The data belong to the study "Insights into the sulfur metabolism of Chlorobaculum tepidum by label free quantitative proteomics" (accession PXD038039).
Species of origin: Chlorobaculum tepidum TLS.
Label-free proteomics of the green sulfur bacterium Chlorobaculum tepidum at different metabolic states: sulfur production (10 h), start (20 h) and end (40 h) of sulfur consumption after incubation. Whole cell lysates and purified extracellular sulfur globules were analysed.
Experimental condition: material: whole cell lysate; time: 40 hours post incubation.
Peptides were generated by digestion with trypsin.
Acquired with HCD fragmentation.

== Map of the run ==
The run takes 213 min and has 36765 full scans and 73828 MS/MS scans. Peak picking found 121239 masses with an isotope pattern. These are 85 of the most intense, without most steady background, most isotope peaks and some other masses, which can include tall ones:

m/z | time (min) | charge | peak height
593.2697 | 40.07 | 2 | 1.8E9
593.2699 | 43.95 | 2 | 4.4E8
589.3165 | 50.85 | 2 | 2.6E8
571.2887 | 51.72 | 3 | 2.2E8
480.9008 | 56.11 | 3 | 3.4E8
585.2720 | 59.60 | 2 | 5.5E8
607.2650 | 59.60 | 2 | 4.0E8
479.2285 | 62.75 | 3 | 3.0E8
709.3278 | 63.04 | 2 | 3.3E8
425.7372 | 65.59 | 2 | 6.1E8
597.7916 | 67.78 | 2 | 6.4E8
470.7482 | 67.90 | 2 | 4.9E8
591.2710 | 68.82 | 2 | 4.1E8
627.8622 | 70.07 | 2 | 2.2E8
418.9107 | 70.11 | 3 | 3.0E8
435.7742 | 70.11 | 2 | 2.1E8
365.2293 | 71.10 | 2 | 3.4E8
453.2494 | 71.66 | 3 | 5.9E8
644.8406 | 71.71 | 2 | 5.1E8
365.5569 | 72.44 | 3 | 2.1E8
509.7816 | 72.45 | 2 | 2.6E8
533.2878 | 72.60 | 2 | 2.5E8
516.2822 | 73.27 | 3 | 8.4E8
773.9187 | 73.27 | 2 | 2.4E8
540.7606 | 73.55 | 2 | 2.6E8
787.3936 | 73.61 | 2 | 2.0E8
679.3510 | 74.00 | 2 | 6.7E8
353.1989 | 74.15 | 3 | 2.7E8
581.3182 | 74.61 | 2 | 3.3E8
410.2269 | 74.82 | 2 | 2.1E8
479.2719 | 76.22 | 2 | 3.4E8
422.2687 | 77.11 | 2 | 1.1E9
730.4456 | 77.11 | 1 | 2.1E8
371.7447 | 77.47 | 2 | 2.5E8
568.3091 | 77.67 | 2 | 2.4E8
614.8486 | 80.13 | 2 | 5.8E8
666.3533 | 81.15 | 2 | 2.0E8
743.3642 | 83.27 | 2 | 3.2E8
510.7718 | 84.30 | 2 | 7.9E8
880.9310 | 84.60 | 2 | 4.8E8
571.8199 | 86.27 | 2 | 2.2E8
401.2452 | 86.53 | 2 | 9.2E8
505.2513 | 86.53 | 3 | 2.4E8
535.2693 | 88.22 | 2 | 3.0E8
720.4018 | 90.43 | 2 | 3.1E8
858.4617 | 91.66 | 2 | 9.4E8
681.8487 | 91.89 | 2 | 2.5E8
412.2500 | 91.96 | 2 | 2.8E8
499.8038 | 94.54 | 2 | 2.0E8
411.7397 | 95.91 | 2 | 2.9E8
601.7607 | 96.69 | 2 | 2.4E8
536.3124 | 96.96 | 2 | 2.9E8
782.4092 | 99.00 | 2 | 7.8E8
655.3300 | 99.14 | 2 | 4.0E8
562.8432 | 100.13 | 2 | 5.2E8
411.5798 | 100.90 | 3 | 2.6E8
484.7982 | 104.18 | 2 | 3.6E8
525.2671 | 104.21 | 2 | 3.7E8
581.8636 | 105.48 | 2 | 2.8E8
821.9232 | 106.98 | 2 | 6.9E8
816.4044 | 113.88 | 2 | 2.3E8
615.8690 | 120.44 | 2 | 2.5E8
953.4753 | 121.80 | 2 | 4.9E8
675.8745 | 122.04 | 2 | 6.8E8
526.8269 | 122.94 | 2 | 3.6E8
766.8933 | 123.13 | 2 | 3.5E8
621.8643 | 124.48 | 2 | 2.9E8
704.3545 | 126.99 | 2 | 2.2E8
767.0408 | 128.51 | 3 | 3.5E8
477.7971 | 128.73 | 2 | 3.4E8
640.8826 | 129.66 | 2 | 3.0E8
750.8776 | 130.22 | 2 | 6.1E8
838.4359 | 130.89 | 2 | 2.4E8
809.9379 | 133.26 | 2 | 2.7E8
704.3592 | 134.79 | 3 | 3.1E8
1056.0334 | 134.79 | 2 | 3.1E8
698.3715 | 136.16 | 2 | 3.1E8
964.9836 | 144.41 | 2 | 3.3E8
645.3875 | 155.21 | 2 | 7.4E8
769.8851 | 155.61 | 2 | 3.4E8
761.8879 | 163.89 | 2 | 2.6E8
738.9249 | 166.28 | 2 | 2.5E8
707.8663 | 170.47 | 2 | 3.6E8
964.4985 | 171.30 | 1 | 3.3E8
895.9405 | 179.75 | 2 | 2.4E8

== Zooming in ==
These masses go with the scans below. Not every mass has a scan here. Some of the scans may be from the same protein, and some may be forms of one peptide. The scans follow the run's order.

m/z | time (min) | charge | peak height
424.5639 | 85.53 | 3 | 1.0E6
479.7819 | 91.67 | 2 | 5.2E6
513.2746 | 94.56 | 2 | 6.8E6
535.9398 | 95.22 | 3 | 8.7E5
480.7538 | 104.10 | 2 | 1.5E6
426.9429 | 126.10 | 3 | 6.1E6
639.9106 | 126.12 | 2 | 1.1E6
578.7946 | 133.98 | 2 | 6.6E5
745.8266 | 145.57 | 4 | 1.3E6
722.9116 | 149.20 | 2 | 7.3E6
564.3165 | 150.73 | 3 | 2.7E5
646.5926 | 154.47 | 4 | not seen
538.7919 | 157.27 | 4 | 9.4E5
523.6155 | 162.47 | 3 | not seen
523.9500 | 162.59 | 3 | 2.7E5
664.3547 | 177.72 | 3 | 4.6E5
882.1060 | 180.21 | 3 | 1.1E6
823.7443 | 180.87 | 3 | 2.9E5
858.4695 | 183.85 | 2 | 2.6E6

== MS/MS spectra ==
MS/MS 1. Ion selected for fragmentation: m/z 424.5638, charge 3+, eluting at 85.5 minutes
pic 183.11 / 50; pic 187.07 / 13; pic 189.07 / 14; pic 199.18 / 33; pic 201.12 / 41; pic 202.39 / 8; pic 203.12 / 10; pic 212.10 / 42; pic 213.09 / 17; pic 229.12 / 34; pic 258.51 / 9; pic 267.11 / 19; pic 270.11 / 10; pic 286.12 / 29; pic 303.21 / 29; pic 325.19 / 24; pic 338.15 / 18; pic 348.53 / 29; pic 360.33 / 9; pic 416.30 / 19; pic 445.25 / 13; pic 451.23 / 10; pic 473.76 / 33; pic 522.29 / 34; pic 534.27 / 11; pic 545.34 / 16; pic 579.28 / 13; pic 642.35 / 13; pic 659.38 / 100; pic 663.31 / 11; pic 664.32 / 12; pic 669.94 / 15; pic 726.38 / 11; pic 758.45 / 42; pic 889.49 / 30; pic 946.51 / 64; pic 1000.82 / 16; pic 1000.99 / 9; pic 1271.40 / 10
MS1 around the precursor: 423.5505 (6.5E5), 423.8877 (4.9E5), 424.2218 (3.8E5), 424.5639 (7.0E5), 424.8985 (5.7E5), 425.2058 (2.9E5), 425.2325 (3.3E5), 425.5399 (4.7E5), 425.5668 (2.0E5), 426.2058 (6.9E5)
Best candidate: LDPGMVNELKR
ID confidence: 99%
Annotated peaks: 189.07 is int GM, 201.12 is a2, 213.09 is int DP, 229.12 is b2, 270.11 is int DPG, 286.12 is int PGM, 303.21 is y2, 348.53 is y9^3+, 416.30 is y3, 445.25 is y7^2+, 473.76 is y8^2+, 522.29 is y9^2+, 545.34 is y4, 642.35 is y5-NH3, 659.38 is y5, 758.45 is y6, 889.49 is y7, 946.51 is y8

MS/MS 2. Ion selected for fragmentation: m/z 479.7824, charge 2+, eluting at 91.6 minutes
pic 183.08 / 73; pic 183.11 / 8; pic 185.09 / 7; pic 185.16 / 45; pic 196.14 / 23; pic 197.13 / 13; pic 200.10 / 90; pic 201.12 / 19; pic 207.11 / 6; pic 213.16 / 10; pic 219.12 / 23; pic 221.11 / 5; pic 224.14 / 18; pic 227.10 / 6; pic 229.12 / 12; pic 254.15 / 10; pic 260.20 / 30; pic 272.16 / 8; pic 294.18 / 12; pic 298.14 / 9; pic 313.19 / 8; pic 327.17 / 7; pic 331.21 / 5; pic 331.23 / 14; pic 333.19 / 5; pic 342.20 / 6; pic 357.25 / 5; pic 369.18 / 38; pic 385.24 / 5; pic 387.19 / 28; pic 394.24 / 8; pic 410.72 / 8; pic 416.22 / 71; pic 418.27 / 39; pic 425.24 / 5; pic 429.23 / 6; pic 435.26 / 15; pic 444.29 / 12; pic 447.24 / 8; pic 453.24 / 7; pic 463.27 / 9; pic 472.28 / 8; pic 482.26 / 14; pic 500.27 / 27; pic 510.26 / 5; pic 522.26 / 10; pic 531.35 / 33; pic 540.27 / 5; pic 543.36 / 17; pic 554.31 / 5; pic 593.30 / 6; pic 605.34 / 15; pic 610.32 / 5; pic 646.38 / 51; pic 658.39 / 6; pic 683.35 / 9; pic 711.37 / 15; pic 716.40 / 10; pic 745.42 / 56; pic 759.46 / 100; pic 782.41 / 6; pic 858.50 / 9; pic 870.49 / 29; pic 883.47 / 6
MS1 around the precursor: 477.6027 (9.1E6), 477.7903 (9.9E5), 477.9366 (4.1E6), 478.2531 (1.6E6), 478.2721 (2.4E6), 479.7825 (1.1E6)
Best candidate: AQLDISAIK
ID confidence: 99%
Annotated peaks: 183.08 is b2-NH3, 200.10 is b2, 201.12 is y4-NH3^2+, 229.12 is int LD, 254.15 is int ISA-H2O, 260.20 is y2, 272.16 is int ISA, 313.19 is b3, 331.23 is y3, 342.20 is int LDI, 385.24 is int ISAI, 387.19 is int DISA, 418.27 is y4, 429.23 is int LDIS, 435.26 is y8-H2O^2+, 531.35 is y5, 610.32 is b6-H2O, 646.38 is y6, 759.46 is y7, 870.49 is y8-NH3
Further peaks fit a co-eluting peptide: VLSDVIVGR, 2+, precursor 479.29. Ions: 213.16 is b2, 331.21 is y3, 444.29 is y4, 543.36 is y5, 658.39 is y6, 745.42 is y7, 858.50 is y8

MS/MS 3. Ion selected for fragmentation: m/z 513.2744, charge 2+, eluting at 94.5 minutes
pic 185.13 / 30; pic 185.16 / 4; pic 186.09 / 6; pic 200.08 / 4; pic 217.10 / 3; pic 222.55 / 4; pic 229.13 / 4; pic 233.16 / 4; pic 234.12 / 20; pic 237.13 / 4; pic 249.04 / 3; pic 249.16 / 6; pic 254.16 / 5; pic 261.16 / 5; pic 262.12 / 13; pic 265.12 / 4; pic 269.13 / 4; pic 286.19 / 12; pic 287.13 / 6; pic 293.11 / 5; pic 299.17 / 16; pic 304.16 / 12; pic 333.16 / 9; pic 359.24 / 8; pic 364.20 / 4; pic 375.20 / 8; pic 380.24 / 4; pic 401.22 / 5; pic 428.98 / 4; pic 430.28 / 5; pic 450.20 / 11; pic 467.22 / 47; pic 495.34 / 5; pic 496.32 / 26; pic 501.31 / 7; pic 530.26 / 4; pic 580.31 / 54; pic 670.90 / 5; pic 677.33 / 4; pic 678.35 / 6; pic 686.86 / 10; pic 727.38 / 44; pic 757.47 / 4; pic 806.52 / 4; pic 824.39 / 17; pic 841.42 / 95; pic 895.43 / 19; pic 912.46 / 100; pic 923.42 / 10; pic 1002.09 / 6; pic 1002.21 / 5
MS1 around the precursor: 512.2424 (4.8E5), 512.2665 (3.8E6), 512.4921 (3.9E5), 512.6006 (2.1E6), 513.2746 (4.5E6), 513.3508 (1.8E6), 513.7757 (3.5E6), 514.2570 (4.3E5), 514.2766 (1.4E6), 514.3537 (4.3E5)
Best candidate: IANFIYER
ID confidence: 99%
Annotated peaks: 185.13 is b2, 186.09 is int AN, 233.16 is int FI-CO, 234.12 is int NF-CO, 261.16 is int FI, 262.12 is int NF, 265.12 is int YE-CO, 287.13 is y2-NH3, 293.11 is int YE, 299.17 is b3, 304.16 is y2, 333.16 is int ANF, 364.20 is y5^2+, 375.20 is int NFI, 450.20 is y3-NH3, 467.22 is y3, 580.31 is y4, 727.38 is y5, 824.39 is y6-NH3, 841.42 is y6, 895.43 is y7-NH3, 912.46 is y7

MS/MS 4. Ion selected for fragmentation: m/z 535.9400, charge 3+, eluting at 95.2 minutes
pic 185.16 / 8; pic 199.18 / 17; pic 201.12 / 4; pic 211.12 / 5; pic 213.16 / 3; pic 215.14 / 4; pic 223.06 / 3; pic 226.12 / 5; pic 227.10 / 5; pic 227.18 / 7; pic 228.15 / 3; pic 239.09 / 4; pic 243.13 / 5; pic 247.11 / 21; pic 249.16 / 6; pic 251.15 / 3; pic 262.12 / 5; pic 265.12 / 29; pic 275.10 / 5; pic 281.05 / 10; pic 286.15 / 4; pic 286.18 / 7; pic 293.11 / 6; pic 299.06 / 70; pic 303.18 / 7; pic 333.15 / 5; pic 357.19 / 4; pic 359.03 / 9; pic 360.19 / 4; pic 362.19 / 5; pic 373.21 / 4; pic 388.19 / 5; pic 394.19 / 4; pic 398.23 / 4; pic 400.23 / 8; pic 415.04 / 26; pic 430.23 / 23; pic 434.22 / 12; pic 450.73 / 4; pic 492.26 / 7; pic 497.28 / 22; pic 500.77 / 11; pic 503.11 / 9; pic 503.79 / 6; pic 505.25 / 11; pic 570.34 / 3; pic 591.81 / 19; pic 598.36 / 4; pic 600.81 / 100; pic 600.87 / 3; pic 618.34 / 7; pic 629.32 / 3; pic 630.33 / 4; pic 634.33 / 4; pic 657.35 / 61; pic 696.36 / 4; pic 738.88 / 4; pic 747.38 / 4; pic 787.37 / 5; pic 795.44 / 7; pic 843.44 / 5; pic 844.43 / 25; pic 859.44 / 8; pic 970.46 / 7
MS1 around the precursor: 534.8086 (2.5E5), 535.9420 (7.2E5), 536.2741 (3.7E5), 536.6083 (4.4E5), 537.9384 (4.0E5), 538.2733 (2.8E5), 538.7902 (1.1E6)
Best candidate: EYIEARPELAMAGR
ID confidence: 99%
Annotated peaks: 215.14 is int IE-CO, 227.10 is int PE, 228.15 is int AR, 243.13 is int IE, 265.12 is a2, 275.10 is b2-H2O, 286.15 is y3-NH3, 293.11 is b2, 303.18 is y3, 357.19 is int EAR, 388.19 is b3-H2O, 434.22 is y4, 492.26 is y9-NH3^2+, 500.77 is y9^2+, 505.25 is y5, 591.81 is y11-H2O^2+, 600.81 is y11^2+, 618.34 is y6, 657.35 is y12^2+, 738.88 is y13^2+, 747.38 is y7, 844.43 is y8, 970.46 is b8-H2O

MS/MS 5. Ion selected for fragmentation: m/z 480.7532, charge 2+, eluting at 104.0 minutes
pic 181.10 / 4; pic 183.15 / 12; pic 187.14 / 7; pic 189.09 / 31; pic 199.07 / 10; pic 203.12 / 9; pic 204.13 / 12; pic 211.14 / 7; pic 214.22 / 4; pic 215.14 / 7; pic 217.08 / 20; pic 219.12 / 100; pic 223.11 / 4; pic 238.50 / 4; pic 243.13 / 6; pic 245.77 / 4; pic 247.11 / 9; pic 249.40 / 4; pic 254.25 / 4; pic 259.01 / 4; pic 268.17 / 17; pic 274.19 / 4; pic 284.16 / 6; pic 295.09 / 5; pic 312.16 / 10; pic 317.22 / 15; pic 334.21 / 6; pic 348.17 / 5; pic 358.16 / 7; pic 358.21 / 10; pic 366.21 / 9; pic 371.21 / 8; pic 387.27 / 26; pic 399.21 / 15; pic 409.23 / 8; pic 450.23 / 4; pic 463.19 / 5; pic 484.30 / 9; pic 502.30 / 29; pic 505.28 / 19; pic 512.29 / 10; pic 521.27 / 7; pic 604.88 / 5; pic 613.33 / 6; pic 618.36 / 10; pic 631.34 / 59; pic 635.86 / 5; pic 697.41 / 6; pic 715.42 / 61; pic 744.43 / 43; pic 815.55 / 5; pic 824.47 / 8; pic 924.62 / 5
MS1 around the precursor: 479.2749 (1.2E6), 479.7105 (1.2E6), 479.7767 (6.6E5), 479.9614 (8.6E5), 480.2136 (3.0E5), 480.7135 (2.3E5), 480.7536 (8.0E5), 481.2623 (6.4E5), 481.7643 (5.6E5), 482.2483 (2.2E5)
Best candidate: DTLEDLVR
ID confidence: 99%
Annotated peaks: 189.09 is a2, 199.07 is b2-H2O, 217.08 is b2, 274.19 is y2, 312.16 is b3-H2O, 358.16 is int LED, 387.27 is y3, 502.30 is y4, 613.33 is y5-H2O, 631.34 is y5, 744.43 is y6
Further peaks fit a co-eluting peptide: M[Oxidation]VPLGMLGK, 2+, precursor 481.26. Ions: 204.13 is y2, 247.11 is b2, 317.22 is y3, 505.28 is y5, 618.36 is y6, 715.42 is y7

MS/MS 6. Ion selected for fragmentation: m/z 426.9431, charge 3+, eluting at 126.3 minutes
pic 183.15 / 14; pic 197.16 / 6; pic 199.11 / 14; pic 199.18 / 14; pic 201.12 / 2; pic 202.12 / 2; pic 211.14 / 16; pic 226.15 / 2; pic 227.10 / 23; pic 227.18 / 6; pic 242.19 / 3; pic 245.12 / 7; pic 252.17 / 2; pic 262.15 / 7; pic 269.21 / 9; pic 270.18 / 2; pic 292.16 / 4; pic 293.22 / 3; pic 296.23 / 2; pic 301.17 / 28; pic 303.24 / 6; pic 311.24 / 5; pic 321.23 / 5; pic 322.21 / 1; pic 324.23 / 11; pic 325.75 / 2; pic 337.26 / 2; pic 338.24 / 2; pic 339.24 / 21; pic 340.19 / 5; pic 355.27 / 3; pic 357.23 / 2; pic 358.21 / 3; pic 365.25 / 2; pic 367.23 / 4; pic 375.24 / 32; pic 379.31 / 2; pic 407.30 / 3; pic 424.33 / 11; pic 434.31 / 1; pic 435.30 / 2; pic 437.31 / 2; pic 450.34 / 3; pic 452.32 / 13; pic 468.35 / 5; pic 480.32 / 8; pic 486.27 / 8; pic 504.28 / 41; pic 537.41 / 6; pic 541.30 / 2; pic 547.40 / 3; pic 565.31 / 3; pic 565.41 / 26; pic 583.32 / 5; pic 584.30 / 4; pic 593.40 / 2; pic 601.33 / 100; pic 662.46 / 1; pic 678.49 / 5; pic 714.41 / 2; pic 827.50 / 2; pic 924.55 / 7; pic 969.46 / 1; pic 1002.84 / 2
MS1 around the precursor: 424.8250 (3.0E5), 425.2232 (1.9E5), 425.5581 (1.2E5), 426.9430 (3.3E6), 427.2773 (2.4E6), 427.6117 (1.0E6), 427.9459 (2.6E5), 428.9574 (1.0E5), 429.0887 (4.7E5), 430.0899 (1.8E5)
Best candidate: LLKPIIPEISR
ID confidence: 99%
Annotated peaks: 183.15 is int PI-CO, 199.11 is int PE-CO, 199.18 is a2, 201.12 is int IS, 211.14 is int PI, 226.15 is int KP, 227.10 is int PE, 227.18 is b2, 242.19 is int LK, 245.12 is y2-NH3, 262.15 is y2, 292.16 is y5-H2O^2+, 301.17 is y5^2+, 324.23 is int PII, 337.26 is b3-H2O, 338.24 is b3-NH3, 339.24 is int LKP, 340.19 is int IPE, 355.27 is b3, 357.23 is y3-H2O, 358.21 is y3-NH3, 375.24 is y3, 424.33 is a4, 434.31 is b4-H2O, 435.30 is b4-NH3, 452.32 is b4, 486.27 is y4-H2O, 504.28 is y4, 537.41 is a5, 547.40 is b5-H2O, 565.41 is b5, 583.32 is y5-H2O, 584.30 is y5-NH3, 601.33 is y5, 678.49 is b6, 714.41 is y6, 827.50 is y7, 924.55 is y8

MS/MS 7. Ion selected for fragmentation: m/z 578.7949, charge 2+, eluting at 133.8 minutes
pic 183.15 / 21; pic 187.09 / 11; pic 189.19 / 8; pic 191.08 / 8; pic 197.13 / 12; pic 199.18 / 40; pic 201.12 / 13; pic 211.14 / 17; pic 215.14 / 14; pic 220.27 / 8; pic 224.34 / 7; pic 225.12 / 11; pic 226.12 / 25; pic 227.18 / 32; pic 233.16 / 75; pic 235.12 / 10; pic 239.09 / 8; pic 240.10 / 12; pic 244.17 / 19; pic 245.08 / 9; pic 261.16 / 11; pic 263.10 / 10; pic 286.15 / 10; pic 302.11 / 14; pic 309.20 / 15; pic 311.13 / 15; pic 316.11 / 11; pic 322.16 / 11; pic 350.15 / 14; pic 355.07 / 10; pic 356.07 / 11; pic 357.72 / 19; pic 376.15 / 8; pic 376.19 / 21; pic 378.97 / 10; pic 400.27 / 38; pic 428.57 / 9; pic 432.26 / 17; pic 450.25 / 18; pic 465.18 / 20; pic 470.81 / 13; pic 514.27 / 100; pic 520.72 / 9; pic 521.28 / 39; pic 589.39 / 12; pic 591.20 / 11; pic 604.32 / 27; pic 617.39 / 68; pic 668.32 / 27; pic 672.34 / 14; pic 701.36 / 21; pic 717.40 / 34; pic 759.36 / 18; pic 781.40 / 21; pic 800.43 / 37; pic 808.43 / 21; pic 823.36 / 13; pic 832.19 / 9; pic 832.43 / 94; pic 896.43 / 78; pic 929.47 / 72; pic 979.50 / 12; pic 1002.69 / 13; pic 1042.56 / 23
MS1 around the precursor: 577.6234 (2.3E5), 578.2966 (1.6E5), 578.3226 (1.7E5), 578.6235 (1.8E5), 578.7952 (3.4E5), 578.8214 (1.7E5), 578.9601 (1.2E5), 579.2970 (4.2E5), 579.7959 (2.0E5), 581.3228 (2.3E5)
Best candidate: LFDLM[Oxidation]AFQR
ID confidence: 99%
Annotated peaks: 233.16 is a2, 261.16 is b2, 286.15 is y2-NH3, 376.15 is int DLM[Oxidation], 376.19 is b3, 450.25 is y3, 521.28 is y4, 604.32 is y5-CH4SO, 668.32 is y5, 717.40 is y6-CH4SO, 781.40 is y6, 832.43 is y7-CH4SO, 896.43 is y7, 979.50 is y8-CH4SO

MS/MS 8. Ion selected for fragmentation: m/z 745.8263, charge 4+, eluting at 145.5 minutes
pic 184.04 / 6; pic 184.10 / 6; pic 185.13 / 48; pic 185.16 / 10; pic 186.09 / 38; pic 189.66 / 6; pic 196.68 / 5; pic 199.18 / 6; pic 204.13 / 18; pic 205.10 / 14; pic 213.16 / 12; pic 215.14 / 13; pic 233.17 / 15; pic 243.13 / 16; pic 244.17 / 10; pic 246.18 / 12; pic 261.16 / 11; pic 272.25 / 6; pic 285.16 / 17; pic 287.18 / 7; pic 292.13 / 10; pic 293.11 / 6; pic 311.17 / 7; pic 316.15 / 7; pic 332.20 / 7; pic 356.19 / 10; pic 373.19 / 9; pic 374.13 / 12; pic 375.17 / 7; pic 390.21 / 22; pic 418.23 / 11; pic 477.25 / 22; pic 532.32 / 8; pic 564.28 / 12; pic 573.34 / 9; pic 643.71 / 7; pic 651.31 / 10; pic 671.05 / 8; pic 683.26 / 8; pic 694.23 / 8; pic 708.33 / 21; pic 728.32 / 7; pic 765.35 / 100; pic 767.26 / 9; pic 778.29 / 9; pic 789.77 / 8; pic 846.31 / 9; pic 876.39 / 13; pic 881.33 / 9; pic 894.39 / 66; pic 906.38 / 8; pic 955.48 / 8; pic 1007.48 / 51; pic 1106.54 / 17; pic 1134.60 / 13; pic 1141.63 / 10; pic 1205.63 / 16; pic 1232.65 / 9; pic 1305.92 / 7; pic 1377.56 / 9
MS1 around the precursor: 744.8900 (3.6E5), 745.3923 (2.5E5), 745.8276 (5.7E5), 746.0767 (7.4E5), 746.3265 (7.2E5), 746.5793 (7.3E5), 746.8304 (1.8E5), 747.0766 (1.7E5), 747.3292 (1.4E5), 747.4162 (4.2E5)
Best candidate: unknown

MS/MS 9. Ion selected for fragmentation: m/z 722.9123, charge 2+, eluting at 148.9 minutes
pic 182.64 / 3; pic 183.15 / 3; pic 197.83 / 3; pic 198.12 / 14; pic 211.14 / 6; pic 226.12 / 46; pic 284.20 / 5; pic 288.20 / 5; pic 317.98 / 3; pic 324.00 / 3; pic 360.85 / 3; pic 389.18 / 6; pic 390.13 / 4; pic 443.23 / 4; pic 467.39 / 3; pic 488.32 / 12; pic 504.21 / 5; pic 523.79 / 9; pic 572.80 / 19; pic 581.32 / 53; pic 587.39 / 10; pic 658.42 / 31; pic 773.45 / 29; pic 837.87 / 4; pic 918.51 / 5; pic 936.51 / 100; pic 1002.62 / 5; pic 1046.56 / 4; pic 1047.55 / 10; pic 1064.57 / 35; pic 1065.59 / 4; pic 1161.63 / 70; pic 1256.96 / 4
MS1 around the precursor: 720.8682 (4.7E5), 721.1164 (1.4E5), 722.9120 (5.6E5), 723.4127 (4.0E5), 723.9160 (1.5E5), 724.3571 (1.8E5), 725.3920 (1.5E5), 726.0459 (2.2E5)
Best candidate: LGLPQYDAVSLLR
ID confidence: 99%
Annotated peaks: 183.15 is int LP-CO, 198.12 is int PQ-CO, 211.14 is int LP, 226.12 is int PQ, 284.20 is b3, 288.20 is y2, 389.18 is int PQY, 488.32 is y4, 504.21 is int PQYD, 523.79 is y9-H2O^2+, 572.80 is y10-NH3^2+, 581.32 is y10^2+, 587.39 is y5, 658.42 is y6, 773.45 is y7, 918.51 is y8-H2O, 936.51 is y8, 1046.56 is y9-H2O, 1047.55 is y9-NH3, 1064.57 is y9, 1161.63 is y10

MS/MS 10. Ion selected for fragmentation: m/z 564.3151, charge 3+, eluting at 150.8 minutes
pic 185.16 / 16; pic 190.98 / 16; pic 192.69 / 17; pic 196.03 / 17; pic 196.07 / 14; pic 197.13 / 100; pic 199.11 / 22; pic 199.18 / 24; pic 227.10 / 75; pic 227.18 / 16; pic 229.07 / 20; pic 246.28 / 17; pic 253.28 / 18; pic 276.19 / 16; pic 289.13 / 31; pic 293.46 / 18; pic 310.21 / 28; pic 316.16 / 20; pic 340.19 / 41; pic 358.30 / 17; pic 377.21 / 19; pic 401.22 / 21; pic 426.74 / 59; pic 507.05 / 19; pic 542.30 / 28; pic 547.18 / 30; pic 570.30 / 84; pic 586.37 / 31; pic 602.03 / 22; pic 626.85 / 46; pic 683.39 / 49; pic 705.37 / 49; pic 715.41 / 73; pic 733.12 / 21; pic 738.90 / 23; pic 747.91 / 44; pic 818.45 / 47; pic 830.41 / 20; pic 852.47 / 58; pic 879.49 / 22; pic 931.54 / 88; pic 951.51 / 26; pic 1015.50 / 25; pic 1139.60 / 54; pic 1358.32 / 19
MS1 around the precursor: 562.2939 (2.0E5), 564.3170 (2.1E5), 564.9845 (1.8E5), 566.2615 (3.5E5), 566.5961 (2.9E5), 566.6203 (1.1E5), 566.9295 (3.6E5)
Best candidate: VPELLGMVHEQGLLR
ID confidence: 99%
Annotated peaks: 197.13 is b2, 199.11 is int PE-CO, 199.18 is int LL-CO, 227.10 is int PE, 227.18 is int LL, 340.19 is int PEL, 401.22 is int LGMV, 426.74 is y7^2+, 570.30 is y10^2+, 586.37 is y5, 626.85 is y11^2+, 683.39 is y12^2+, 715.41 is y6, 738.90 is y13-H2O^2+, 747.91 is y13^2+, 852.47 is y7, 1139.60 is y10

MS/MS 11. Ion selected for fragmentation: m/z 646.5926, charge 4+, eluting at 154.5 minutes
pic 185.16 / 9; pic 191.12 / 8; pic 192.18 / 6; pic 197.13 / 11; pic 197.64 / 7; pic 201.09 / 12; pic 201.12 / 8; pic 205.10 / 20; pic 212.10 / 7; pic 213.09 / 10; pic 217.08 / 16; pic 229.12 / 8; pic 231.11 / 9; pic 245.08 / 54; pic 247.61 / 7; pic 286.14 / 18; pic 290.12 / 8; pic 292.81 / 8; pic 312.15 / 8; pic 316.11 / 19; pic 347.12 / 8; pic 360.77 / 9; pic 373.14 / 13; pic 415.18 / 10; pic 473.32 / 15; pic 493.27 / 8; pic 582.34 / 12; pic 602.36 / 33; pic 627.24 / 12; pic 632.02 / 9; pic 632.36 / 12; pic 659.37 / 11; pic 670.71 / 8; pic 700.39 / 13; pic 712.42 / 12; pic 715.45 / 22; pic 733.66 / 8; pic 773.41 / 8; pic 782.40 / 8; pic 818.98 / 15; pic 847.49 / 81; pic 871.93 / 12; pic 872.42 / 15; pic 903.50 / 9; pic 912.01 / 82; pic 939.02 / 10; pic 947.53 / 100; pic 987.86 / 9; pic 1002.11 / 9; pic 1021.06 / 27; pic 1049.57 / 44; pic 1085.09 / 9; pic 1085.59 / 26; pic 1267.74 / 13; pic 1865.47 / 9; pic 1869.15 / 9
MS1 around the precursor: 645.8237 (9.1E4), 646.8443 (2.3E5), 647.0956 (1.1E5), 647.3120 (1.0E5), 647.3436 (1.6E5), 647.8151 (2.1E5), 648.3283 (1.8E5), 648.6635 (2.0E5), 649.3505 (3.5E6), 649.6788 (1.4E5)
Best candidate: AVDEAGFAEGNVRPVENLLEAVKR
ID confidence: 99%
Annotated peaks: 197.13 is int PV, 201.09 is int EA, 201.12 is int VE-CO, 205.10 is int GF, 217.08 is int DE-CO, 229.12 is int VE, 245.08 is int DE, 286.14 is b3, 316.11 is int DEA, 373.14 is int DEAG, 415.18 is b4, 473.32 is y4, 602.36 is y5, 632.02 is y17^3+, 632.36 is y17^3+ M+1, 712.42 is y12^2+, 715.45 is y6, 818.98 is y14^2+, 847.49 is y15^2+, 903.50 is y16-NH3^2+, 912.01 is y16^2+, 939.02 is y17-NH3^2+, 947.53 is y17^2+, 1021.06 is y18^2+, 1049.57 is y19^2+, 1085.09 is y20^2+, 1267.74 is y11

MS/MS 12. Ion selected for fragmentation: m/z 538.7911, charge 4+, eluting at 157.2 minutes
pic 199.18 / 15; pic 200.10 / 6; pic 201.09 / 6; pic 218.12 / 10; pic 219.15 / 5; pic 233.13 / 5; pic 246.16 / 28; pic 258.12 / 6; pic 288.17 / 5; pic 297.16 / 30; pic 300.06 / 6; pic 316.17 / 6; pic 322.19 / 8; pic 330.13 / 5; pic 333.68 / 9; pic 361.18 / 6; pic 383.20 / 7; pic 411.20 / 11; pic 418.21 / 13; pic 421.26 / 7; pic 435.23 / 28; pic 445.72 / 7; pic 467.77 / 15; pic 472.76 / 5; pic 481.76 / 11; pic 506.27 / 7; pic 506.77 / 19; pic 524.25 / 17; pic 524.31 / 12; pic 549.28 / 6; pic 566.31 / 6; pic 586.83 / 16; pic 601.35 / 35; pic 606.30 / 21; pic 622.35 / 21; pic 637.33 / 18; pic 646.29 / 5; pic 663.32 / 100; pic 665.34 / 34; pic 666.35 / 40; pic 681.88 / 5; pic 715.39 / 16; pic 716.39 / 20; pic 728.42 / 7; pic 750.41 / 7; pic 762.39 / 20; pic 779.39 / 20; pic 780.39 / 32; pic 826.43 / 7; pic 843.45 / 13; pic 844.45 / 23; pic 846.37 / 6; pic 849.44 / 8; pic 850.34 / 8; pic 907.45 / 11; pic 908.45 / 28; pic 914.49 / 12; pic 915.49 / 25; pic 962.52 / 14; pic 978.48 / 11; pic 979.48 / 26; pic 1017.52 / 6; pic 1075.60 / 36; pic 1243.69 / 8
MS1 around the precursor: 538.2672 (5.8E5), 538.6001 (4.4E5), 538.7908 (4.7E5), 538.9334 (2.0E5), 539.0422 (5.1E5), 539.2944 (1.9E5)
Best candidate: IINIHHSFLPAFVGGNPYR
ID confidence: 99%
Annotated peaks: 199.18 is a2, 218.12 is y3^2+, 316.17 is int PAF, 418.21 is y3-NH3, 435.23 is y3, 472.76 is b8-H2O^2+, 481.76 is b8^2+, 549.28 is y4, 586.83 is b10^2+, 606.30 is y5, 622.35 is b11^2+, 646.29 is y6-NH3, 663.32 is y6, 728.42 is b6, 762.39 is y7, 962.52 is b8, 1075.60 is b9, 1243.69 is b11

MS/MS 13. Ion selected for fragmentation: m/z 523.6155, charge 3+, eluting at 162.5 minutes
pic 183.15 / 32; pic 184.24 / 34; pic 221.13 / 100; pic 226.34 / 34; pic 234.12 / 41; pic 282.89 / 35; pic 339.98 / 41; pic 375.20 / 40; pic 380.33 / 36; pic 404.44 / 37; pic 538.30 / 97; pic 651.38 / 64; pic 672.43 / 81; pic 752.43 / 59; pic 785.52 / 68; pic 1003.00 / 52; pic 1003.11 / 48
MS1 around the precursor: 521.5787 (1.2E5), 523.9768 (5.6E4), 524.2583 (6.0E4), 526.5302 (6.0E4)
Best candidate: TFEPSIAATLSYLR
ID confidence: 60%
Annotated peaks: 221.13 is a2, 538.30 is y4, 651.38 is y5, 752.43 is y6

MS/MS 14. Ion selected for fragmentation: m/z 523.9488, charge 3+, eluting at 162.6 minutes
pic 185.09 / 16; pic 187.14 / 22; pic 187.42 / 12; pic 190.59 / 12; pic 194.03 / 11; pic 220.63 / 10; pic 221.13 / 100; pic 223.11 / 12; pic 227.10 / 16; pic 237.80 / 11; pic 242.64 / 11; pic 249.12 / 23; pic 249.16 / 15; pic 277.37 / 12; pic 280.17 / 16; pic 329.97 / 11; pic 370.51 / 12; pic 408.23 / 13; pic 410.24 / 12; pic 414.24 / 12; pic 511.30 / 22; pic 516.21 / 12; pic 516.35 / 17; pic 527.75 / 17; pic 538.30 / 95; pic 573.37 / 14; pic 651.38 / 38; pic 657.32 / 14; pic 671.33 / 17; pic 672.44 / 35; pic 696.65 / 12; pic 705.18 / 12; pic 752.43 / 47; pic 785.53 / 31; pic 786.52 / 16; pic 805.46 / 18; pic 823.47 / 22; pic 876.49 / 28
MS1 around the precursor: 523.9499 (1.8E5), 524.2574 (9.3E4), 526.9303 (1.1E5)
Best candidate: TFEPSIAATLSYLR selected as M+1
ID confidence: 90%
Annotated peaks: 185.09 is int PS, 221.13 is a2, 227.10 is int EP, 249.12 is b2, 538.30 is y4, 651.38 is y5, 657.32 is b6-H2O, 752.43 is y6, 805.46 is y7-H2O, 823.47 is y7, 876.49 is y8-H2O

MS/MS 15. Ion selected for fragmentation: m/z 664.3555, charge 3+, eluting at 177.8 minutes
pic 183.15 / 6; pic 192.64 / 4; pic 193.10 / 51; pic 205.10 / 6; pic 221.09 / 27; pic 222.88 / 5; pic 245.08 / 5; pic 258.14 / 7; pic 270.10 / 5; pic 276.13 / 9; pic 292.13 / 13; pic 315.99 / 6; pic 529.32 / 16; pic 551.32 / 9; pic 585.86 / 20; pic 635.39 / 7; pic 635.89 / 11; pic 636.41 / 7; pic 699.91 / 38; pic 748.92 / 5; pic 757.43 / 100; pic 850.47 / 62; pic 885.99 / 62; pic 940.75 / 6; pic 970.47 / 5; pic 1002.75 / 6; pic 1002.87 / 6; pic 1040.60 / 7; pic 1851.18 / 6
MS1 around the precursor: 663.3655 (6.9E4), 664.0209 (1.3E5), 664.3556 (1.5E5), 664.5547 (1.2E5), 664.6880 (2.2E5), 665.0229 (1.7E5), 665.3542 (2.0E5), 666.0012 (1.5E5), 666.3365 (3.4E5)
Best candidate: GYAWDEVIAAARPVLGFR
ID confidence: 90%
Annotated peaks: 193.10 is a2, 205.10 is int GF, 221.09 is b2, 245.08 is int DE, 292.13 is b3, 529.32 is y10^2+, 585.86 is y11^2+, 635.39 is y12^2+, 699.91 is y13^2+, 748.92 is y14-NH3^2+, 757.43 is y14^2+, 850.47 is y15^2+, 885.99 is y16^2+, 1040.60 is y10-NH3

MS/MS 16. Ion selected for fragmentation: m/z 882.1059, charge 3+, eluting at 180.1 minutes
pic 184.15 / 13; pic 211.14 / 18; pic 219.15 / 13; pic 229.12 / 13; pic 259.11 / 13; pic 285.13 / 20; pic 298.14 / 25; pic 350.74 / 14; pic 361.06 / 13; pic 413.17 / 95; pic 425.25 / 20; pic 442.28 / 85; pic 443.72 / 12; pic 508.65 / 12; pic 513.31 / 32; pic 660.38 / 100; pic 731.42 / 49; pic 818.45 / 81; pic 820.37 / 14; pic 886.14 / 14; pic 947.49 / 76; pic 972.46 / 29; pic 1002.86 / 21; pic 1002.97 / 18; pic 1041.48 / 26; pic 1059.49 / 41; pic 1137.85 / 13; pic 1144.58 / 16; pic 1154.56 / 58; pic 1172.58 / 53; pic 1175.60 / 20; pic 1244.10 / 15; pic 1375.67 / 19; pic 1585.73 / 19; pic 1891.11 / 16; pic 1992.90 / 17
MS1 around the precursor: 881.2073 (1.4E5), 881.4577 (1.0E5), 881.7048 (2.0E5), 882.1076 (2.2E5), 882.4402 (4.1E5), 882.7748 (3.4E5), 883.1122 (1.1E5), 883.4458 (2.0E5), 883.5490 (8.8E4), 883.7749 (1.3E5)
Best candidate: VSWSLDHFSIPAEDLESAFAPLGR
ID confidence: 90%
Annotated peaks: 211.14 is int IP, 229.12 is int LD, 285.13 is int HF, 298.14 is int PAE, 413.17 is int PAED, 425.25 is y4-NH3, 442.28 is y4, 513.31 is y5, 660.38 is y6, 731.42 is y7, 818.45 is y8, 947.49 is y9, 972.46 is b8, 1041.48 is b9-H2O, 1059.49 is b9, 1144.58 is a10, 1154.56 is b10-H2O, 1172.58 is b10, 1175.60 is y11, 1375.67 is y13

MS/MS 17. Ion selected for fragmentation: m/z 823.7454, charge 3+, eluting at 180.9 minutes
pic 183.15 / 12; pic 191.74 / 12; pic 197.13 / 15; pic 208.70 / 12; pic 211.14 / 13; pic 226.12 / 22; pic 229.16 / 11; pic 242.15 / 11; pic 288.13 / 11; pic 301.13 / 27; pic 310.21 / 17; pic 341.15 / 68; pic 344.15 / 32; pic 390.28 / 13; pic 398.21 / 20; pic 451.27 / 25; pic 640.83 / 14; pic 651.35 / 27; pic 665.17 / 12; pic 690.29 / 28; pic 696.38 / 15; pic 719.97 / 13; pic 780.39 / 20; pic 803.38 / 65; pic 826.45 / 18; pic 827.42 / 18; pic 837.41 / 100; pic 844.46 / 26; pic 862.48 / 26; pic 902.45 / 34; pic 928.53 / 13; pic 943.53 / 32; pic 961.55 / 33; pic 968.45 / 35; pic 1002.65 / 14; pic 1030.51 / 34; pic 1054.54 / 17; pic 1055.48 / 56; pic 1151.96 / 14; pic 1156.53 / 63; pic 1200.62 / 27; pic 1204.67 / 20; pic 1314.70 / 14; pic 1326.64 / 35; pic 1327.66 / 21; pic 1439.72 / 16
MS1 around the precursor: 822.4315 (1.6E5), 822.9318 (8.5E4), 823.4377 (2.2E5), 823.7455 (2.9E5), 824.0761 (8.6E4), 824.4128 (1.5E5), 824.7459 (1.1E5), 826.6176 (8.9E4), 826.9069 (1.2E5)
Best candidate: YHFNQLVQLGLTSMGEAEYLR
ID confidence: 99%
Annotated peaks: 242.15 is int QL, 301.13 is b2, 451.27 is y3, 651.35 is y5, 690.29 is b5, 780.39 is y6, 803.38 is b6, 837.41 is y7, 902.45 is b7, 968.45 is y8, 1030.51 is b8, 1055.48 is y9, 1156.53 is y10, 1200.62 is b10, 1326.64 is y12, 1439.72 is y13

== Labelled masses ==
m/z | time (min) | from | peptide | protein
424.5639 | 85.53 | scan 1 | LDPGMVNELKR | Aminoglycoside phosphotransferase domain-containing protein (Q8KAU7)
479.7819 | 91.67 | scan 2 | AQLDISAIK | Aminoglycoside phosphotransferase domain-containing protein (Q8KAU7)
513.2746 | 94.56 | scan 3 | IANFIYER | purU
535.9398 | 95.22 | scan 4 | EYIEARPELAMAGR | Aminoglycoside phosphotransferase domain-containing protein (Q8KAU7)
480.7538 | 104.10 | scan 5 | DTLEDLVR | purU
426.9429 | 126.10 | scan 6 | LLKPIIPEISR | Aminoglycoside phosphotransferase domain-containing protein (Q8KAU7)
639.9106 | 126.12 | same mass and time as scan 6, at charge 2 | LLKPIIPEISR | Aminoglycoside phosphotransferase domain-containing protein (Q8KAU7)
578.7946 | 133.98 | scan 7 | LFDLM[Oxidation]AFQR | Aminoglycoside phosphotransferase domain-containing protein (Q8KAU7)
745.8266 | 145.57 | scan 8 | unassigned | -
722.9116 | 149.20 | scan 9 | LGLPQYDAVSLLR | Aminoglycoside phosphotransferase domain-containing protein (Q8KAU7)
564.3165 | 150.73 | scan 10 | VPELLGMVHEQGLLR | Aminoglycoside phosphotransferase domain-containing protein (Q8KAU7)
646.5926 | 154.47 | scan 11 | AVDEAGFAEGNVRPVENLLEAVKR | NAD-dependent epimerase/dehydratase family protein/3-beta hydroxysteroid dehydrogenase/isomerase family protein (Q8KB45)
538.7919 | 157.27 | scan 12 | IINIHHSFLPAFVGGNPYR | purU
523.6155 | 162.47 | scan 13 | TFEPSIAATLSYLR (uncertain) | Aminoglycoside phosphotransferase domain-containing protein (Q8KAU7), if the peptide is right
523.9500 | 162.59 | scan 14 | TFEPSIAATLSYLR selected as M+1 | Aminoglycoside phosphotransferase domain-containing protein (Q8KAU7)
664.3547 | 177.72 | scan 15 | GYAWDEVIAAARPVLGFR | NAD-dependent epimerase/dehydratase family protein/3-beta hydroxysteroid dehydrogenase/isomerase family protein (Q8KB45)
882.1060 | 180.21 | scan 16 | VSWSLDHFSIPAEDLESAFAPLGR | purU
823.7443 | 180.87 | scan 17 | YHFNQLVQLGLTSMGEAEYLR | Aminoglycoside phosphotransferase domain-containing protein (Q8KAU7)
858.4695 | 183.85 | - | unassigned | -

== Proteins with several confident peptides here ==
- Scans 1, 2, 4, 6, 7, 9, 10, 14 and 17: 9 peptides of Aminoglycoside phosphotransferase domain-containing protein (CT2055, Q8KAU7). These scans cover residues 17-25, 75-89, 223-235, 241-281 and 300-338 of its 338 residues. Scan 13 may belong here too.
- Scans 3, 5, 12 and 16: 4 peptides of Formyltetrahydrofolate deformylase (purU, Q8KBG2). These scans cover residues 26-33, 55-78, 193-211 and 249-256 of its 289 residues.
- Scans 11 and 15: 2 peptides of NAD-dependent epimerase/dehydratase family protein/3-beta hydroxysteroid dehydrogenase/isomerase family protein (CT1949, Q8KB45). These scans cover residues 83-106 and 237-254 of its 335 residues.